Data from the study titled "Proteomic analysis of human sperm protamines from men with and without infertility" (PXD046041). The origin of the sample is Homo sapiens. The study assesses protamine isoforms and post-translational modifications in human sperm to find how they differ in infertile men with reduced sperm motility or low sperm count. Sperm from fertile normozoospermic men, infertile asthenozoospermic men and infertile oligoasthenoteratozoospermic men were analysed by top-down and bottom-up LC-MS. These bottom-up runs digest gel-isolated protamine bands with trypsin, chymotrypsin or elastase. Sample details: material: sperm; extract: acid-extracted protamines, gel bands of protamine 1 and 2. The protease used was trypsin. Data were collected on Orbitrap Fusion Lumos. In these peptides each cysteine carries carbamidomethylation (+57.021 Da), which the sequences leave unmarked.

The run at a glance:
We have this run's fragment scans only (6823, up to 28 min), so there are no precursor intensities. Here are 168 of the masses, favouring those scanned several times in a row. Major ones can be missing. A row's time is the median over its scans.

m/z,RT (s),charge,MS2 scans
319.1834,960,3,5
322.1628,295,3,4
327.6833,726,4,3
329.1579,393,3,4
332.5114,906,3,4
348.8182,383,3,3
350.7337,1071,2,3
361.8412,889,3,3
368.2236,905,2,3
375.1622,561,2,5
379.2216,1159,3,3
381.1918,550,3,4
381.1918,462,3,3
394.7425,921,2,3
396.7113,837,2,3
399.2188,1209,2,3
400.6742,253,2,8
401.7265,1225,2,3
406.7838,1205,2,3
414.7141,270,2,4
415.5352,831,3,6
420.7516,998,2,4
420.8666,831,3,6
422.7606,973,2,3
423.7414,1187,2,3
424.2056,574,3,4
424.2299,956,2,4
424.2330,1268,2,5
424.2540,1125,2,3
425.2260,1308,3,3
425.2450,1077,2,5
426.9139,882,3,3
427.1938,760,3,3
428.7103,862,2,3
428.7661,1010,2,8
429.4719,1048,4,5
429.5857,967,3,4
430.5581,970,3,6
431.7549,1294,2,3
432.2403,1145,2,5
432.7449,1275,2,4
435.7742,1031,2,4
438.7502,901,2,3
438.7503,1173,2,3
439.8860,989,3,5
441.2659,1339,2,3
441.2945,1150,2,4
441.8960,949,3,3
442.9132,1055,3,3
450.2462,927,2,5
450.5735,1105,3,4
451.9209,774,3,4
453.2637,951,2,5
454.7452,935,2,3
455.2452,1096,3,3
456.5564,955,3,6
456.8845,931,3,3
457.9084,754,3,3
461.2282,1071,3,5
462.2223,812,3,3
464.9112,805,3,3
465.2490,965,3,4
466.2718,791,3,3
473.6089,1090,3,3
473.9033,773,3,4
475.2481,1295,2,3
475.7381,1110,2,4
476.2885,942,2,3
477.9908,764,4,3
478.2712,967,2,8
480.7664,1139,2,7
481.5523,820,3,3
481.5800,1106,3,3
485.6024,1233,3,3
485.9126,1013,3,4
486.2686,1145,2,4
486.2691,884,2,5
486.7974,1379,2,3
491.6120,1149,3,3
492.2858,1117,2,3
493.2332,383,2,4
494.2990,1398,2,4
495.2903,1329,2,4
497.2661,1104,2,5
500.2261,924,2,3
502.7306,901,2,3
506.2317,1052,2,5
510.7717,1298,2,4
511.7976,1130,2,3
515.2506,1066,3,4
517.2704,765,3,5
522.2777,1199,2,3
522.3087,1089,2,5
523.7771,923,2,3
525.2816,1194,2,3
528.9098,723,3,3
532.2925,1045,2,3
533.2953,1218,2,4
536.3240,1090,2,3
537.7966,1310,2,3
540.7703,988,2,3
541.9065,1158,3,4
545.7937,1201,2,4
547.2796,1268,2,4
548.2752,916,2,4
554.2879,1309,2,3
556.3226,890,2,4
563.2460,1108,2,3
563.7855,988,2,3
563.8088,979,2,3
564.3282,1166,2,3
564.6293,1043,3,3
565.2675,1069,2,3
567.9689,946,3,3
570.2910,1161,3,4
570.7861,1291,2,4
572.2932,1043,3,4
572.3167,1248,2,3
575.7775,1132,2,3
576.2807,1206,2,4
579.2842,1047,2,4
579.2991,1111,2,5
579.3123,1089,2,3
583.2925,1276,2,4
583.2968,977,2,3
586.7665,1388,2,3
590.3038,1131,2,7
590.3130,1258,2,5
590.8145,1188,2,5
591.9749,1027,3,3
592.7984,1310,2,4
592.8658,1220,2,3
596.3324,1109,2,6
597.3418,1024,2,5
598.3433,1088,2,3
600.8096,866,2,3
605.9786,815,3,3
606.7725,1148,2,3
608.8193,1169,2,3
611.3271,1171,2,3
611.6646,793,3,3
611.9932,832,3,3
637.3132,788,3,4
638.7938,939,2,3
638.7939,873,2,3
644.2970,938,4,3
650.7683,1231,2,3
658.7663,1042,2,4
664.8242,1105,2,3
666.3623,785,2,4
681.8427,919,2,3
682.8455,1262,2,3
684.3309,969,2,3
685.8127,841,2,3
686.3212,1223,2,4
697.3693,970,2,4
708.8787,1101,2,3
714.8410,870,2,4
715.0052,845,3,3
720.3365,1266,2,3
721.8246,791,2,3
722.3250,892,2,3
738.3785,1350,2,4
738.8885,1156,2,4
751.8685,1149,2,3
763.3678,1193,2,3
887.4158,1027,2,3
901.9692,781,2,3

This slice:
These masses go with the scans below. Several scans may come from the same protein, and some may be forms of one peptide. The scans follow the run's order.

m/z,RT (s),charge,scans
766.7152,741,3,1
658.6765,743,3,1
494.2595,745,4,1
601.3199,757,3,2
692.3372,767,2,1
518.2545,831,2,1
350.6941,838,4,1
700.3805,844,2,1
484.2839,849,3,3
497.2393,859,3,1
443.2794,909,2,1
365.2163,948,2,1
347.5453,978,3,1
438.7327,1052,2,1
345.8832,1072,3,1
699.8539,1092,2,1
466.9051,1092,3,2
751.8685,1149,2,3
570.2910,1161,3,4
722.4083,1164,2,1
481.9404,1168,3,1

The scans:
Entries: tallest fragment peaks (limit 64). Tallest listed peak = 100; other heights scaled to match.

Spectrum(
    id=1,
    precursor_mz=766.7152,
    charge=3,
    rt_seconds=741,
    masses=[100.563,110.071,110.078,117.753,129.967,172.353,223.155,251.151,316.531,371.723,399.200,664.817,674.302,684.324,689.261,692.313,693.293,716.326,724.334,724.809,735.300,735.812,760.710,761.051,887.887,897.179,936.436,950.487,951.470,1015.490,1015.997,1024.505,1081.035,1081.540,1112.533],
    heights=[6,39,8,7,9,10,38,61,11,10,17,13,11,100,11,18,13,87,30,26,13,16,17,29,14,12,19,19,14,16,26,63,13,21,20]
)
Peak identities:
399.200 → y3 +HDK
1112.533 → y9
1024.505 → y18++
1081.035 → y19++ +L
251.151 → b2 +HL
950.487 → b17++
674.302 → y11-NH3++
1015.490 → y18-H2O++
1015.997 → y18-NH3++
223.155 → a2
760.710 → precursor-H2O+++
761.051 → precursor-NH3+++
110.071 → immonium H
1081.540 → y19++ iso1
Rank 1: HLGGSQQLLHN[Deamidated]KQEGRDHDK
Estimated probability: 0.25
Runners-up: HLGGSQ[Deamidated]QLLHNKQEGRDHDK (prob. 0.10); HLGGSQQ[Deamidated]LLHNKQEGRDHDK (prob. 0.10); HLGGSQQLLHNKQ[Deamidated]EGRDHDK (prob. 0.05)
Protein: Semenogelin-1 (SEMG1, P04279), if the peptide is right

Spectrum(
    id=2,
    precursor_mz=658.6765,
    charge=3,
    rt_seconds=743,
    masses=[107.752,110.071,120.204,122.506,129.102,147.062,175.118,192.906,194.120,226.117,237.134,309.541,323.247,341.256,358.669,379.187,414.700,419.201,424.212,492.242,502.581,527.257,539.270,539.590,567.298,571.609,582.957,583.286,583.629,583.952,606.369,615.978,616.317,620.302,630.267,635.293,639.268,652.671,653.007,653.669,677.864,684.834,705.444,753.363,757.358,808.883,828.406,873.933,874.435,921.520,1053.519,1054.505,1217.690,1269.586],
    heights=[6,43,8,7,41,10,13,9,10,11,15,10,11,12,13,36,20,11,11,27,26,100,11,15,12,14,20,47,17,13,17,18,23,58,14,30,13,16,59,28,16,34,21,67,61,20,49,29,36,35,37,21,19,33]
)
Peak identities:
175.118 → y1 +R
492.242 → y4 +EST
620.302 → y5 +Q
757.358 → y6 +H
379.187 → y6++
828.406 → y7 +A
414.700 → y7++
1053.519 → y9 +PQ
527.257 → y9++
1269.586 → y11 +SE
635.293 → y11++
684.834 → y12++ +V
753.363 → y13++ +H
873.933 → y15++ +LQ
582.957 → y15+++
615.978 → y16+++ +V
341.256 → b3 +KVL
606.369 → b5 +QH
705.444 → b6 +V
921.520 → b8 +SE
677.864 → b12++
808.883 → y14-NH3++
323.247 → b3-H2O
652.671 → precursor-H2O+++
653.007 → precursor-NH3+++
226.117 → int PQ
237.134 → int HV
110.071 → immonium H
616.317 → y16+++ iso1
874.435 → y15++ iso1
Rank 1: KVLQHVSEPQAHQESTR
Estimated probability: 0.99
Runners-up: none found
Protein: Sperm acrosome-associated protein 9 (SPACA9, Q96E40)

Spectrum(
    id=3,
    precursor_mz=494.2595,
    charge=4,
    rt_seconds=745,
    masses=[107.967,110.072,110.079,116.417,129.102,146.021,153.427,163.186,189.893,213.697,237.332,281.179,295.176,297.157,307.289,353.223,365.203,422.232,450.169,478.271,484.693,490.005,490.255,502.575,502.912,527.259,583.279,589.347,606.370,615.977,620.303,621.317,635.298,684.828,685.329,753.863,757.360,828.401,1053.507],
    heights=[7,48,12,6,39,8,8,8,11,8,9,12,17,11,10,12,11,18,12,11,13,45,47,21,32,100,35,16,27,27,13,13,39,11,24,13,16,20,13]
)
Same neutral mass as scan 2, in a different charge state and at about the same time. The peaks in common include scan 2's y5, y6, y7, y9, y9++, y11++, y12++ and y16+++.
Peak identities:
620.303 → y5
757.360 → y6 +H
828.401 → y7 +A
1053.507 → y9 +PQ
527.259 → y9++
635.298 → y11++ +SE
684.828 → y12++ +V
502.575 → y13+++ +H
615.977 → y16+++ +VLQ
606.370 → b5
353.223 → b6++ +V
589.347 → b5-NH3
295.176 → b5-NH3++
490.005 → precursor-NH3++++
297.157 → int PQA
110.072 → immonium H
490.255 → precursor-NH3++++ iso1
502.912 → y13+++ iso1
Rank 1: KVLQHVSEPQAHQESTR
Estimated probability: 0.99
Runners-up: none found
Protein: Sperm acrosome-associated protein 9 (SPACA9, Q96E40)

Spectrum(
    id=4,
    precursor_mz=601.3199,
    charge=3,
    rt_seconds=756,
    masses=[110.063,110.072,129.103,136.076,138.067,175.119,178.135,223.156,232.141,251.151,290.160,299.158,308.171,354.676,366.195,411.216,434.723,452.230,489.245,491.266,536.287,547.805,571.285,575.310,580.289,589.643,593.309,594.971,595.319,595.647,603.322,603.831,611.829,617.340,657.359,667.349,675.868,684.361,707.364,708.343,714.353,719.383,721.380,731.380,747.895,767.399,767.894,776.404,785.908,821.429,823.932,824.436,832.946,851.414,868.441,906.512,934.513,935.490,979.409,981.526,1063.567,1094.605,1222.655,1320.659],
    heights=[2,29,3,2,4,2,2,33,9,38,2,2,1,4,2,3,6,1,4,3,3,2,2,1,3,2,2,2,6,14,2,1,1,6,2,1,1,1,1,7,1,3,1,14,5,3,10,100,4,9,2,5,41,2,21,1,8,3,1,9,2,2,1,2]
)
Peak identities:
175.119 → y1 +R
232.141 → y2 +G
489.245 → y4 +QE
617.340 → y5 +K
731.380 → y6 +N
366.195 → y6++
868.441 → y7 +H
434.723 → y7++
981.526 → y8 +L
491.266 → y8++
1094.605 → y9 +L
547.805 → y9++
1222.655 → y10 +Q
611.829 → y10++
675.868 → y11++ +Q
719.383 → y12++ +S
747.895 → y13++ +G
776.404 → y14++ +G
832.946 → y15++ +L
251.151 → b2 +HL
308.171 → b3 +G
452.230 → b5 +GS
580.289 → b6 +Q
708.343 → b7 +Q
354.676 → b7++
821.429 → b8 +L
411.216 → b8++
934.513 → b9 +L
536.287 → b10++ +H
593.309 → b11++ +N
657.359 → b12++ +K
721.380 → b13++ +Q
785.908 → b14++ +E
714.353 → y6-NH3
851.414 → y7-NH3
603.322 → y10-NH3++
667.349 → y11-NH3++
767.399 → y14-H2O++
767.894 → y14-NH3++
823.932 → y15-H2O++
824.436 → y15-NH3++
290.160 → b3-H2O
223.156 → a2
906.512 → a9
595.319 → precursor-H2O+++
595.647 → precursor-NH3+++
110.072 → immonium H
Rank 1: HLGGSQQLLHNKQEGR
Estimated probability: 0.99
Runners-up: none found
Protein: Semenogelin-1 (SEMG1, P04279)

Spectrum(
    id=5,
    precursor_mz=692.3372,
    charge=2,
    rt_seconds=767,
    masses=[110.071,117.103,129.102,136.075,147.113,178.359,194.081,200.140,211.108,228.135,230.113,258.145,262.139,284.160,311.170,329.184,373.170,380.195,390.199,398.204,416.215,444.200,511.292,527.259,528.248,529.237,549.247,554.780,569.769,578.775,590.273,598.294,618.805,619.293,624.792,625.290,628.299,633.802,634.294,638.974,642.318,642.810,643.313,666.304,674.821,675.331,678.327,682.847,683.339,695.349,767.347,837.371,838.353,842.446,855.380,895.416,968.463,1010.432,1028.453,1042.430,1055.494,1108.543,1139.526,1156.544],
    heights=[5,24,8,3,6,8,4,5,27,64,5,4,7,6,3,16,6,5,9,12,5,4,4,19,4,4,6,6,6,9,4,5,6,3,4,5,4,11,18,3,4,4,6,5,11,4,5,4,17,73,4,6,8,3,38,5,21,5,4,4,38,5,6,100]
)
Peak identities:
147.113 → y1 +K
262.139 → y2 +D
390.199 → y3 +Q
527.259 → y4 +H
598.294 → y5 +A
695.349 → y6 +P
855.380 → y7 +C
968.463 → y8 +L
1055.494 → y9 +S
528.248 → y9++
1156.544 → y10 +T
578.775 → y10++
642.810 → y11++ +Q
228.135 → b2 +VQ
329.184 → b3 +T
416.215 → b4 +S
619.293 → b11++
129.102 → y1-H2O
373.170 → y3-NH3
678.327 → y6-NH3
837.371 → y7-H2O
838.353 → y7-NH3
1139.526 → y10-NH3
569.769 → y10-H2O++
633.802 → y11-H2O++
634.294 → y11-NH3++
211.108 → b2-NH3
311.170 → b3-H2O
398.204 → b4-H2O
511.292 → b5-H2O
200.140 → a2
683.339 → precursor-H2O++
230.113 → int QT
549.247 → int PAHQD
110.071 → immonium H
643.313 → y11++ iso1
Rank 1: VQTSLCPAHQDK
Estimated probability: 0.99
Runners-up: none found
Protein: Semenogelin-1 (SEMG1, P04279)

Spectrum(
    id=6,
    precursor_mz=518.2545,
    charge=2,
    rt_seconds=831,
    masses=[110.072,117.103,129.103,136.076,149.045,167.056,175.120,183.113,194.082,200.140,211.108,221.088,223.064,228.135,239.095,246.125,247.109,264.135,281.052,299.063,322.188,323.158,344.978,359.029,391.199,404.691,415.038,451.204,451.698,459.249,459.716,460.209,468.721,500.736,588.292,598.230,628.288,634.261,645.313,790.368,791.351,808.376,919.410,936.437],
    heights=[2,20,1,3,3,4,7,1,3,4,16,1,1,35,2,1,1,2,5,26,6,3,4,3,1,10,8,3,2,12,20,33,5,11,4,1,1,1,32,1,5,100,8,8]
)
Peak identities:
175.120 → y1 +R
322.188 → y2 +F
459.249 → y3 +H
588.292 → y4 +E
645.313 → y5 +G
323.158 → y5++
808.376 → y6 +Y
404.691 → y6++
936.437 → y7 +Q
468.721 → y7++
228.135 → b2 +VQ
391.199 → b3 +Y
628.288 → y5-NH3
790.368 → y6-H2O
791.351 → y6-NH3
919.410 → y7-NH3
459.716 → y7-H2O++
460.209 → y7-NH3++
211.108 → b2-NH3
200.140 → a2
110.072 → immonium H
136.076 → immonium Y
Rank 1: VQYGEHFR
Estimated probability: 0.99
Runners-up: none found
Protein: Protein FAM209A (FAM209A, Q5JX71)

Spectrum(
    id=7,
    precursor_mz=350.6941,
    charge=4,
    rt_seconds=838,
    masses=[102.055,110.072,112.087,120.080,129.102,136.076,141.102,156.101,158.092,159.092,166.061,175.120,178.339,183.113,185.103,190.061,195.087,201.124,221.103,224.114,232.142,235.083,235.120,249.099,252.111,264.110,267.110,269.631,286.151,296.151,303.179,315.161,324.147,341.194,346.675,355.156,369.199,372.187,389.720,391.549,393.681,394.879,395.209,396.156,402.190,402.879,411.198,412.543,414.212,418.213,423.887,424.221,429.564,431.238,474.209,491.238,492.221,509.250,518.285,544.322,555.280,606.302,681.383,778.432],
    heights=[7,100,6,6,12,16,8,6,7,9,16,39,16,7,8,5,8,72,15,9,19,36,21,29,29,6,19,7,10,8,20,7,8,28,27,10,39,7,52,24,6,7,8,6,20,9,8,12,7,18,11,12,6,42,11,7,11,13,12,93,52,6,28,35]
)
Peak identities:
175.120 → y1 +R
303.179 → y2 +Q
431.238 → y3 +Q
544.322 → y4 +L
681.383 → y5 +H
341.194 → y5++
778.432 → y6 +P
389.720 → y6++
518.285 → y9++ +GSL
391.549 → y10+++ +H
429.564 → y11+++ +N
509.250 → b5
286.151 → b8+++ +LPH
158.092 → y1-NH3
414.212 → y3-NH3
491.238 → b5-H2O
492.221 → b5-NH3
183.113 → int SL-H2O
195.087 → int HG
201.124 → int SL
224.114 → int NH-CO
235.120 → int PH
252.111 → int NH
110.072 → immonium H
112.087 → immonium R-NH3
Rank 1: INHGSLPHLQQR
Estimated probability: 0.99
Runners-up: none found
Protein: V-set and immunoglobulin domain-containing protein 8 (VSIG8, P0DPA2)

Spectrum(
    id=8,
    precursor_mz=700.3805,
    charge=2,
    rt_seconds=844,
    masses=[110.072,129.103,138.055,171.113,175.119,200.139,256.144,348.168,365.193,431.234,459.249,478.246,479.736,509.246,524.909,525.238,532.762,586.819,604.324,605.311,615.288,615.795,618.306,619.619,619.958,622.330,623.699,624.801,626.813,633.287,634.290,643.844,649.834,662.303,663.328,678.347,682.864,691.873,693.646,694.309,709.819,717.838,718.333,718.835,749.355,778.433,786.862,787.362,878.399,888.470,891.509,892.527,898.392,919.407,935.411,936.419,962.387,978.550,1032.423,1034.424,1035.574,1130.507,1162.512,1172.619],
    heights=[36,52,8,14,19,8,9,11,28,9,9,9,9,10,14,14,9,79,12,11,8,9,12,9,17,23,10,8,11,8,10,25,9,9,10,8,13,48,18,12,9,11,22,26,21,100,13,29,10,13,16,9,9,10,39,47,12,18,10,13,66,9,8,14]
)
Same neutral mass as scan 7, at another charge and at about the same time. Recurring here: scan 7's b5, y1, y3 and y6.
Peak identities:
175.119 → y1 +R
431.234 → y3 +QQ
778.433 → y6 +PHL
891.509 → y7 +L
978.550 → y8 +S
1035.574 → y9 +G
1172.619 → y10 +H
586.819 → y10++
643.844 → y11++ +N
365.193 → b3 +INH
509.246 → b5 +GS
622.330 → b6 +L
348.168 → b3-NH3
604.324 → b6-H2O
605.311 → b6-NH3
200.139 → a2
691.873 → precursor-NH3++
110.072 → immonium H
Rank 1: INHGSLPHLQQR
Estimated probability: 0.99
Runners-up: none found
Protein: V-set and immunoglobulin domain-containing protein 8 (VSIG8, P0DPA2)

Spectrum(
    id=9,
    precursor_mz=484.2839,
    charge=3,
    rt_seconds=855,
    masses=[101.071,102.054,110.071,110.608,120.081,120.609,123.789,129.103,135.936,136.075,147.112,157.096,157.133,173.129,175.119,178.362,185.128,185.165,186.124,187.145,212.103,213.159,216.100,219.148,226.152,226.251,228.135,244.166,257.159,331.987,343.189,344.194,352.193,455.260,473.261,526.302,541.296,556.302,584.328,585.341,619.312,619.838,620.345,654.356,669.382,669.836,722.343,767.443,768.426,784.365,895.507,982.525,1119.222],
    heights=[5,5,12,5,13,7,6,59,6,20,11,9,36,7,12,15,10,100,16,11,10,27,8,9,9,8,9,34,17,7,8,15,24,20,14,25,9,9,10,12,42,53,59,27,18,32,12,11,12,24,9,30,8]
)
Peak identities:
147.112 → y1 +K
244.166 → y2 +P
455.260 → y4 +PN
228.135 → y4++
526.302 → y5 +A
654.356 → y6 +Q
767.443 → y7 +I
895.507 → y8 +Q
982.525 → y9 +S
584.328 → y11++ +GK
619.838 → y12++ +A
669.382 → y13++ +V
213.159 → b2 +LV
129.103 → y1-H2O
226.152 → b5-H2O++
185.165 → a2
186.124 → int GK
212.103 → int PN
257.159 → int AGK
344.194 → int KSQ
101.071 → immonium Q
620.345 → y12++ iso1
Rank 1: LVAGKSQIQAPNPK
Estimated probability: 0.99
Runners-up: none found
Protein: Semenogelin-1 (SEMG1, P04279)

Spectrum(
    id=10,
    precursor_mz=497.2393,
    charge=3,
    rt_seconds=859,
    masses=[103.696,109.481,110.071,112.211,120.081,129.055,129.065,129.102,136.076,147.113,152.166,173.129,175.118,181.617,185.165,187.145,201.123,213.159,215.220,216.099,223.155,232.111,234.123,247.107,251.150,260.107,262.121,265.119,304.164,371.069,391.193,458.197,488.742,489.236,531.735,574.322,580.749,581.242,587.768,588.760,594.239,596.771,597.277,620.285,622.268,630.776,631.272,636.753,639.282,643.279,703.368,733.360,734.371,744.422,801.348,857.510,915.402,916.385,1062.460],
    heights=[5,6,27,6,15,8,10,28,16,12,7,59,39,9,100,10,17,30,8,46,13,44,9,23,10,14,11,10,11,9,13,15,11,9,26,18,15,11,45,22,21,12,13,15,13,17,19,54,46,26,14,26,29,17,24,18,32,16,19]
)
Peak identities:
175.118 → y1 +R
391.193 → y3 +TD
643.279 → y5 +HD
801.348 → y7 +SA
915.402 → y8 +N
458.197 → y8++
1062.460 → y9 +F
531.735 → y9++
588.760 → y10++ +N
639.282 → y11++ +T
213.159 → b2 +VI
630.776 → y11-NH3++
185.165 → a2
110.071 → immonium H
120.081 → immonium F
631.272 → y11-NH3++ iso1
Rank 1: VITNFNSAHDTDR
Estimated probability: 0.99
Runners-up: none found
Protein: Protein-glutamine gamma-glutamyltransferase E (TGM3, Q08188)

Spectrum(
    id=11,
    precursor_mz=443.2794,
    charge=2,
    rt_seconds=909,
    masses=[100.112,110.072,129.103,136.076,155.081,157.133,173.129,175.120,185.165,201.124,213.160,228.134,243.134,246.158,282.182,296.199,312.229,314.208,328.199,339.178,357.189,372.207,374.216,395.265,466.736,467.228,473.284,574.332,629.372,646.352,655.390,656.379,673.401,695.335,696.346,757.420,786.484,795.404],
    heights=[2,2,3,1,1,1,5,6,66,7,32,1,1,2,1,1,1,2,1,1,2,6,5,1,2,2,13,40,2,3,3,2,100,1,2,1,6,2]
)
Peak identities:
175.120 → y1 +R
246.158 → y2 +A
374.216 → y3 +Q
473.284 → y4 +V
574.332 → y5 +T
673.401 → y6 +V
786.484 → y7 +I
213.160 → b2 +VI
312.229 → b3 +V
357.189 → y3-NH3
655.390 → y6-H2O
656.379 → y6-NH3
328.199 → y6-H2O++
395.265 → b4-H2O
185.165 → a2
173.129 → int VT-CO
201.124 → int VT
228.134 → int VQ
296.199 → int IVT-H2O
314.208 → int IVT
Rank 1: VIVTVQAR
Estimated probability: 0.99
Runners-up: none found
Protein: V-set and immunoglobulin domain-containing protein 8 (VSIG8, P0DPA2)

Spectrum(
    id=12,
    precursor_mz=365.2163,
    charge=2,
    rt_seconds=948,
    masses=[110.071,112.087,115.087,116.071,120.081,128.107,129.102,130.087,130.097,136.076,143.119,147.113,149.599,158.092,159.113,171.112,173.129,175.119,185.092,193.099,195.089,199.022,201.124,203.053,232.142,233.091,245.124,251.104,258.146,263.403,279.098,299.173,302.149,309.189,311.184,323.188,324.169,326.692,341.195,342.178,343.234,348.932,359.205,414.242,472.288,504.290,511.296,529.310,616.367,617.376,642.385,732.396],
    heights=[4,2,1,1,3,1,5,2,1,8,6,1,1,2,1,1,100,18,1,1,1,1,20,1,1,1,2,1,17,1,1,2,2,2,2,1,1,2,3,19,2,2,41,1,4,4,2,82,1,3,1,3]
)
Peak identities:
175.119 → y1 +R
359.205 → y3 +PS
472.288 → y4 +I
529.310 → y5 +G
201.124 → b2 +SL
258.146 → b3 +G
158.092 → y1-NH3
245.124 → y2-NH3
341.195 → y3-H2O
342.178 → y3-NH3
511.296 → y5-H2O
173.129 → a2
143.119 → int LG-CO
171.112 → int LG
185.092 → int PS
112.087 → immonium R-NH3
Rank 1: SLGIPSR
Estimated probability: 0.50
Runners-up: SLGLPSR (prob. 0.25)
Protein: Protein-glutamine gamma-glutamyltransferase E (TGM3, Q08188) (or a close relative), if the peptide is right

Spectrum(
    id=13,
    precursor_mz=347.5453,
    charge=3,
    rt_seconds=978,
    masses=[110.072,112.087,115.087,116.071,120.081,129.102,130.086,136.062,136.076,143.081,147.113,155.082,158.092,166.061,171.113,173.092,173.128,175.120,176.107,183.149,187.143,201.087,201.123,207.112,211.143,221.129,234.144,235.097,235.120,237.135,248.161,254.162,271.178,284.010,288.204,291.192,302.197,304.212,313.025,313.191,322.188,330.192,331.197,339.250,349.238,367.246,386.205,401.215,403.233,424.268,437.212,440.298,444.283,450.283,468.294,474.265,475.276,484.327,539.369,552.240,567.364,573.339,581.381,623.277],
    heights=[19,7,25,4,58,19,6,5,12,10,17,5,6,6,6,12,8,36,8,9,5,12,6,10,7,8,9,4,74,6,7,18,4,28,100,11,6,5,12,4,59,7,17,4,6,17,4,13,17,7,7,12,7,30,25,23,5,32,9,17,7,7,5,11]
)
Peak identities:
175.120 → y1 +R
288.204 → y2 +I
403.233 → y3 +D
474.265 → y4 +A
573.339 → y5 +V
254.162 → b2 +RP
367.246 → b3 +L
468.294 → b4 +T
567.364 → b5 +V
158.092 → y1-NH3
271.178 → y2-NH3
386.205 → y3-NH3
237.135 → b2-NH3
349.238 → b3-H2O
450.283 → b4-H2O
339.250 → a3
440.298 → a4
539.369 → a5
112.087 → immonium R-NH3
Rank 1: RPLTVADIR
Estimated probability: 0.99
Runners-up: none found
Protein: Cilia- and flagella-associated protein 77 (CFAP77, Q6ZQR2)

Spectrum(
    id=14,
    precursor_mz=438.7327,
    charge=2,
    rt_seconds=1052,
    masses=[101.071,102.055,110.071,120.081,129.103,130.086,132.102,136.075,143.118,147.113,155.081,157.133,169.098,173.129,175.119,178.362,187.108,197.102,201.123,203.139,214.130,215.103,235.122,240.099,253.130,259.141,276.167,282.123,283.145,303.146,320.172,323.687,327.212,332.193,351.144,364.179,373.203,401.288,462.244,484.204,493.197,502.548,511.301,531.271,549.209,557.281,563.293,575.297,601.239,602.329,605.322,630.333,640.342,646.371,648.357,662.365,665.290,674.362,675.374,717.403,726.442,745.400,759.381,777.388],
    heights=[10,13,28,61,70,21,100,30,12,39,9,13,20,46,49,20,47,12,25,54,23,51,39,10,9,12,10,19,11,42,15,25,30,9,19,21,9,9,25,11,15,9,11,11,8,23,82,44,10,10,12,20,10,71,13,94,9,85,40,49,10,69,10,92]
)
Peak identities:
175.119 → y1 +R
276.167 → y2 +T
462.244 → y3 +W
563.293 → y4 +T
662.365 → y5 +V
777.388 → y6 +D
215.103 → b2 +VD
259.141 → y2-NH3
759.381 → y6-H2O
187.108 → a2
Rank 1: VDVTWTR
Estimated probability: 0.99
Runners-up: none found
Protein: TP53-target gene 5 protein (TP53TG5, Q9Y2B4)

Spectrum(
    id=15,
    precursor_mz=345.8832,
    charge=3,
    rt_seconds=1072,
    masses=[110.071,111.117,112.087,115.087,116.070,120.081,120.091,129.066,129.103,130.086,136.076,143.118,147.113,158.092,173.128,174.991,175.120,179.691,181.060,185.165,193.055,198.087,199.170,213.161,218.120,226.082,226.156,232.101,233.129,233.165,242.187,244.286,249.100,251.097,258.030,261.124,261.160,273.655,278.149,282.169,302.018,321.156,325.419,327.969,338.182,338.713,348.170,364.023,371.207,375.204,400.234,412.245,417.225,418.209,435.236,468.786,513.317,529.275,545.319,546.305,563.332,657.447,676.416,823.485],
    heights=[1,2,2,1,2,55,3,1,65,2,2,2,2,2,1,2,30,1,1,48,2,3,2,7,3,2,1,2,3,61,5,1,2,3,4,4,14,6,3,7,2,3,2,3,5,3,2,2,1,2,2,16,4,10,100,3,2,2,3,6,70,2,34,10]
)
Peak identities:
175.120 → y1 +R
338.182 → y2 +Y
435.236 → y3 +P
218.120 → y3++
563.332 → y4 +K
282.169 → y4++
676.416 → y5 +I
338.713 → y5++
823.485 → y6 +F
412.245 → y6++
468.786 → y7++ +I
213.161 → b2 +VI
158.092 → y1-NH3
321.156 → y2-NH3
417.225 → y3-H2O
418.209 → y3-NH3
545.319 → y4-H2O
546.305 → y4-NH3
273.655 → y4-NH3++
185.165 → a2
226.156 → int KP
233.129 → int PY-CO
233.165 → int IF-CO
242.187 → int IK
261.124 → int PY
261.160 → int IF
112.087 → immonium R-NH3
120.081 → immonium F
136.076 → immonium Y
Rank 1: VIFIKPYR
Estimated probability: 0.99
Runners-up: none found
Protein: TP53-target gene 5 protein (TP53TG5, Q9Y2B4)

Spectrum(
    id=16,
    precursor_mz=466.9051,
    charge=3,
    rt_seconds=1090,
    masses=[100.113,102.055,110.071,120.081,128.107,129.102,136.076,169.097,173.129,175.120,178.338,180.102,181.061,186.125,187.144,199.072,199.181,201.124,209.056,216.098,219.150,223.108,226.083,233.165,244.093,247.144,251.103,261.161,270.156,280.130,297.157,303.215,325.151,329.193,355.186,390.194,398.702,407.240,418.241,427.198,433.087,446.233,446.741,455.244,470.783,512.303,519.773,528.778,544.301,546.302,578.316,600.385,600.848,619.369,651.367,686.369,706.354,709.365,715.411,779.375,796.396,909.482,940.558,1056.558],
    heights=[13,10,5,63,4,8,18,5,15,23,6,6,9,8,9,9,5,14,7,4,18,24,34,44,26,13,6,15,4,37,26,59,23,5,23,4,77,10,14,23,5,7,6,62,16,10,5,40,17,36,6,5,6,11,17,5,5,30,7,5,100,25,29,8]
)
Peak identities:
175.120 → y1 +R
303.215 → y2 +K
418.241 → y3 +D
546.302 → y4 +Q
709.365 → y5 +Y
355.186 → y5++
796.396 → y6 +S
398.702 → y6++
909.482 → y7 +L
455.244 → y7++
1056.558 → y8 +F
528.778 → y8++
578.316 → y9++ +V
244.093 → b2 +EN
779.375 → y6-NH3
519.773 → y8-H2O++
226.083 → b2-H2O
325.151 → b3-H2O
102.055 → a1
216.098 → a2
173.129 → int LS-CO
201.124 → int LS
219.150 → int VF-CO
223.108 → int SY-CO
233.165 → int FL-CO
247.144 → int VF
251.103 → int SY
261.161 → int FL
120.081 → immonium F
136.076 → immonium Y
Rank 1: ENVFLSYQDKR
Estimated probability: 0.99
Runners-up: none found
Protein: V-set and immunoglobulin domain-containing protein 8 (VSIG8, P0DPA2)

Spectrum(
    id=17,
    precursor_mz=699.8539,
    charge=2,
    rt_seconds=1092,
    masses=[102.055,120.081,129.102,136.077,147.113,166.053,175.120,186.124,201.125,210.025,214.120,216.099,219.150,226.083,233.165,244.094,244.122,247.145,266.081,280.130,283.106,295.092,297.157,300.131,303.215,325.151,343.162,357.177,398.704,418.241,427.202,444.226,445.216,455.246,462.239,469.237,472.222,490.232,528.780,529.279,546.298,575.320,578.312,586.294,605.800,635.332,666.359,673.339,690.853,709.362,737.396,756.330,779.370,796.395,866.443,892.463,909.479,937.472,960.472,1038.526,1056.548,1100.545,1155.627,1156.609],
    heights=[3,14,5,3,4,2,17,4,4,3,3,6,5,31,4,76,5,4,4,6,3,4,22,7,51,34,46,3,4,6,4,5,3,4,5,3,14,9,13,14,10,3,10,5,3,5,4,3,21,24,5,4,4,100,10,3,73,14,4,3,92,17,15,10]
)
Same neutral mass as scan 16, in a different charge state and at about the same time. Recurring here: that scan's y5, y6, y6++, y7, y7++, y8, y8++ and y9++.
Peak identities:
175.120 → y1 +R
303.215 → y2 +K
418.241 → y3 +D
546.298 → y4 +Q
709.362 → y5 +Y
796.395 → y6 +S
398.704 → y6++
909.479 → y7 +L
455.246 → y7++
1056.548 → y8 +F
528.780 → y8++
1155.627 → y9 +V
578.312 → y9++
635.332 → y10++ +N
244.094 → b2 +EN
343.162 → b3 +V
490.232 → b4 +F
529.279 → y4-NH3
779.370 → y6-NH3
892.463 → y7-NH3
1038.526 → y8-H2O
226.083 → b2-H2O
325.151 → b3-H2O
472.222 → b4-H2O
586.294 → b5-NH3
102.055 → a1
216.099 → a2
462.239 → a4
690.853 → precursor-H2O++
186.124 → int NV-CO
201.125 → int LS
214.120 → int NV
219.150 → int VF-CO
247.145 → int VF
120.081 → immonium F
136.077 → immonium Y
Rank 1: ENVFLSYQDKR
Estimated probability: 0.99
Runners-up: none found
Protein: V-set and immunoglobulin domain-containing protein 8 (VSIG8, P0DPA2)

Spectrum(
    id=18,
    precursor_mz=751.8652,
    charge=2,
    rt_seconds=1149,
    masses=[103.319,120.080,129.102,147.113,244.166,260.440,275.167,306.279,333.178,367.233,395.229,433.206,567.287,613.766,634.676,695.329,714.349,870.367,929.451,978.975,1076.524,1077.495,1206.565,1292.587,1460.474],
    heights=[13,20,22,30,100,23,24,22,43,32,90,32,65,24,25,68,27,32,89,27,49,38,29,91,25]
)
Peak identities:
147.113 → y1 +K
333.178 → y3 +GQ[Deamidated]
567.287 → y5 +PH
714.349 → y6 +F
929.451 → y8 +SQ
1076.524 → y9 +F
1292.587 → y11 +SE
695.329 → y12++ +P
129.102 → y1-H2O
120.080 → immonium F
Rank 1: LPSEFSQFPHGQ[Deamidated]K
Estimated probability: 0.95
Runners-up: none found
Protein: Semenogelin-1 (SEMG1, P04279)

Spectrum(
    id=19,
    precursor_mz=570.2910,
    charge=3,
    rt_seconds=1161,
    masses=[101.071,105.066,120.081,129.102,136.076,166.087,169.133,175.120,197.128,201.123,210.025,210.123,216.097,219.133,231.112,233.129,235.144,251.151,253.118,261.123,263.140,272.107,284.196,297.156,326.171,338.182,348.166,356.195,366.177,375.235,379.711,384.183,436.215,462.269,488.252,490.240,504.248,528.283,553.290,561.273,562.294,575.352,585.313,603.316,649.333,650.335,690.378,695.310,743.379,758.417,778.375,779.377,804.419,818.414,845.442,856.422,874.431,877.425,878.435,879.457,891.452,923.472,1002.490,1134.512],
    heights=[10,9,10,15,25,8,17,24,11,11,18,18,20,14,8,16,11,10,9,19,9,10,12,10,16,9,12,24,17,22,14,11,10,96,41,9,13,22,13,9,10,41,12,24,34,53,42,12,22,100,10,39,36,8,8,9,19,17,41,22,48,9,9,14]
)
Peak identities: none
Rank 1: no confident match

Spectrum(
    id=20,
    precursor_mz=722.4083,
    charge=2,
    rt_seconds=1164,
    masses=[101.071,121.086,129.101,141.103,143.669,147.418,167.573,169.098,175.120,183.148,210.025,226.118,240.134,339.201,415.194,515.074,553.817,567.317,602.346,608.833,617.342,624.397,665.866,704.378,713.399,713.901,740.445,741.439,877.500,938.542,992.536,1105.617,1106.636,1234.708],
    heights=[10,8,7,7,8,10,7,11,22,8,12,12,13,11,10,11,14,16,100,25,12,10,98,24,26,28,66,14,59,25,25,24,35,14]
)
Peak identities:
175.120 → y1 +R
740.445 → y6
877.500 → y7 +H
992.536 → y8 +D
1105.617 → y9 +L
617.342 → y10++ +Q
665.866 → y11++ +P
339.201 → b3 +LPQ
567.317 → b5 +LD
704.378 → b6 +H
608.833 → y10-NH3++
183.148 → a2
713.399 → precursor-H2O++
713.901 → precursor-NH3++
226.118 → int PQ
101.071 → immonium Q
Rank 1: LPQLDHPNLIQR
Estimated probability: 0.99
Runners-up: none found
Protein: Ciliary microtubule inner protein 2A (CIMIP2A, Q6J272)

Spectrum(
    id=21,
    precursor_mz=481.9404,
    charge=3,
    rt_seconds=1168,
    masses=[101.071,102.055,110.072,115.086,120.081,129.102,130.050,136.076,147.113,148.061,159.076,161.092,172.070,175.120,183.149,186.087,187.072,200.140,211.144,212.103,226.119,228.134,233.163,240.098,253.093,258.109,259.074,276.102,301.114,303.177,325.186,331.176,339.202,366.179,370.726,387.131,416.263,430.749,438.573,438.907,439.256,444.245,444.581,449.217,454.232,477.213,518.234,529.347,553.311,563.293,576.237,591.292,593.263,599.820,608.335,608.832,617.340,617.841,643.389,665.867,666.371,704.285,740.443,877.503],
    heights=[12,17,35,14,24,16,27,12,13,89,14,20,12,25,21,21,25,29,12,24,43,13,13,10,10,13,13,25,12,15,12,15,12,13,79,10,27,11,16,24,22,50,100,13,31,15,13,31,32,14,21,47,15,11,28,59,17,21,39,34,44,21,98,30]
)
Same neutral mass as scan 20, at another charge and at about the same time. Recurring here: scan 20's b3, y1, y6, y7, y10++ and y11++.
Peak identities:
175.120 → y1 +R
303.177 → y2 +Q
416.263 → y3 +I
529.347 → y4 +L
643.389 → y5 +N
740.443 → y6 +P
370.726 → y6++
877.503 → y7 +H
439.256 → y7++
553.311 → y9++ +LD
617.340 → y10++ +Q
665.867 → y11++ +P
444.245 → y11+++
211.144 → b2 +LP
339.202 → b3 +Q
608.335 → y10-H2O++
608.832 → y10-NH3++
183.149 → a2
325.186 → int PNL
366.179 → int LDH
454.232 → int PQLD
591.292 → int PQLDH
101.071 → immonium Q
110.072 → immonium H
617.841 → y10++ iso1
666.371 → y11++ iso1
Rank 1: LPQLDHPNLIQR
Estimated probability: 0.99
Runners-up: none found
Protein: Ciliary microtubule inner protein 2A (CIMIP2A, Q6J272)

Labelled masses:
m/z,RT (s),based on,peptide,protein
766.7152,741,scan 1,HLGGSQQLLHN[Deamidated]KQEGRDHDK (only a guess),"SEMG1, if the peptide is right"
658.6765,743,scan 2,KVLQHVSEPQAHQESTR,SPACA9
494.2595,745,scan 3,KVLQHVSEPQAHQESTR,SPACA9
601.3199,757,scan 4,HLGGSQQLLHNKQEGR,SEMG1
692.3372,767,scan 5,VQTSLCPAHQDK,SEMG1
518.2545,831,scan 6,VQYGEHFR,FAM209A
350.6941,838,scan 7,INHGSLPHLQQR,VSIG8
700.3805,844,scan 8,INHGSLPHLQQR,VSIG8
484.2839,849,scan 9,LVAGKSQIQAPNPK,SEMG1
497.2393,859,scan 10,VITNFNSAHDTDR,TGM3
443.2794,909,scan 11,VIVTVQAR,VSIG8
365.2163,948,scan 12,SLGIPSR (only a guess),"TGM3 (or a close relative), if the peptide is right"
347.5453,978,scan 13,RPLTVADIR,CFAP77
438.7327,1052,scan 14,VDVTWTR,TP53TG5
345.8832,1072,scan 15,VIFIKPYR,TP53TG5
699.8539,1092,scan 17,ENVFLSYQDKR,VSIG8
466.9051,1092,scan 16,ENVFLSYQDKR,VSIG8
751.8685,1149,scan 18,LPSEFSQFPHGQ[Deamidated]K,SEMG1
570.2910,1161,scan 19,unlabelled,-
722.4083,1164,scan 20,LPQLDHPNLIQR,CIMIP2A
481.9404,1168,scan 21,LPQLDHPNLIQR,CIMIP2A

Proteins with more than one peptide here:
- Scans 4, 5, 9 and 18: 4 peptides of Semenogelin-1 (SEMG1, P04279). These scans cover residues 32-44, 99-114, 234-245 and 381-394 of its 462 residues. Scan 1 may belong here too.
- Scans 7, 8, 11, 16 and 17: 3 peptides of V-set and immunoglobulin domain-containing protein 8 (VSIG8, P0DPA2). These scans cover residues 74-96 and 138-145 of its 414 residues.
- Scans 14 and 15: 2 peptides of TP53-target gene 5 protein (TP53TG5, Q9Y2B4). These scans cover residues 184-191 and 257-263 of its 290 residues.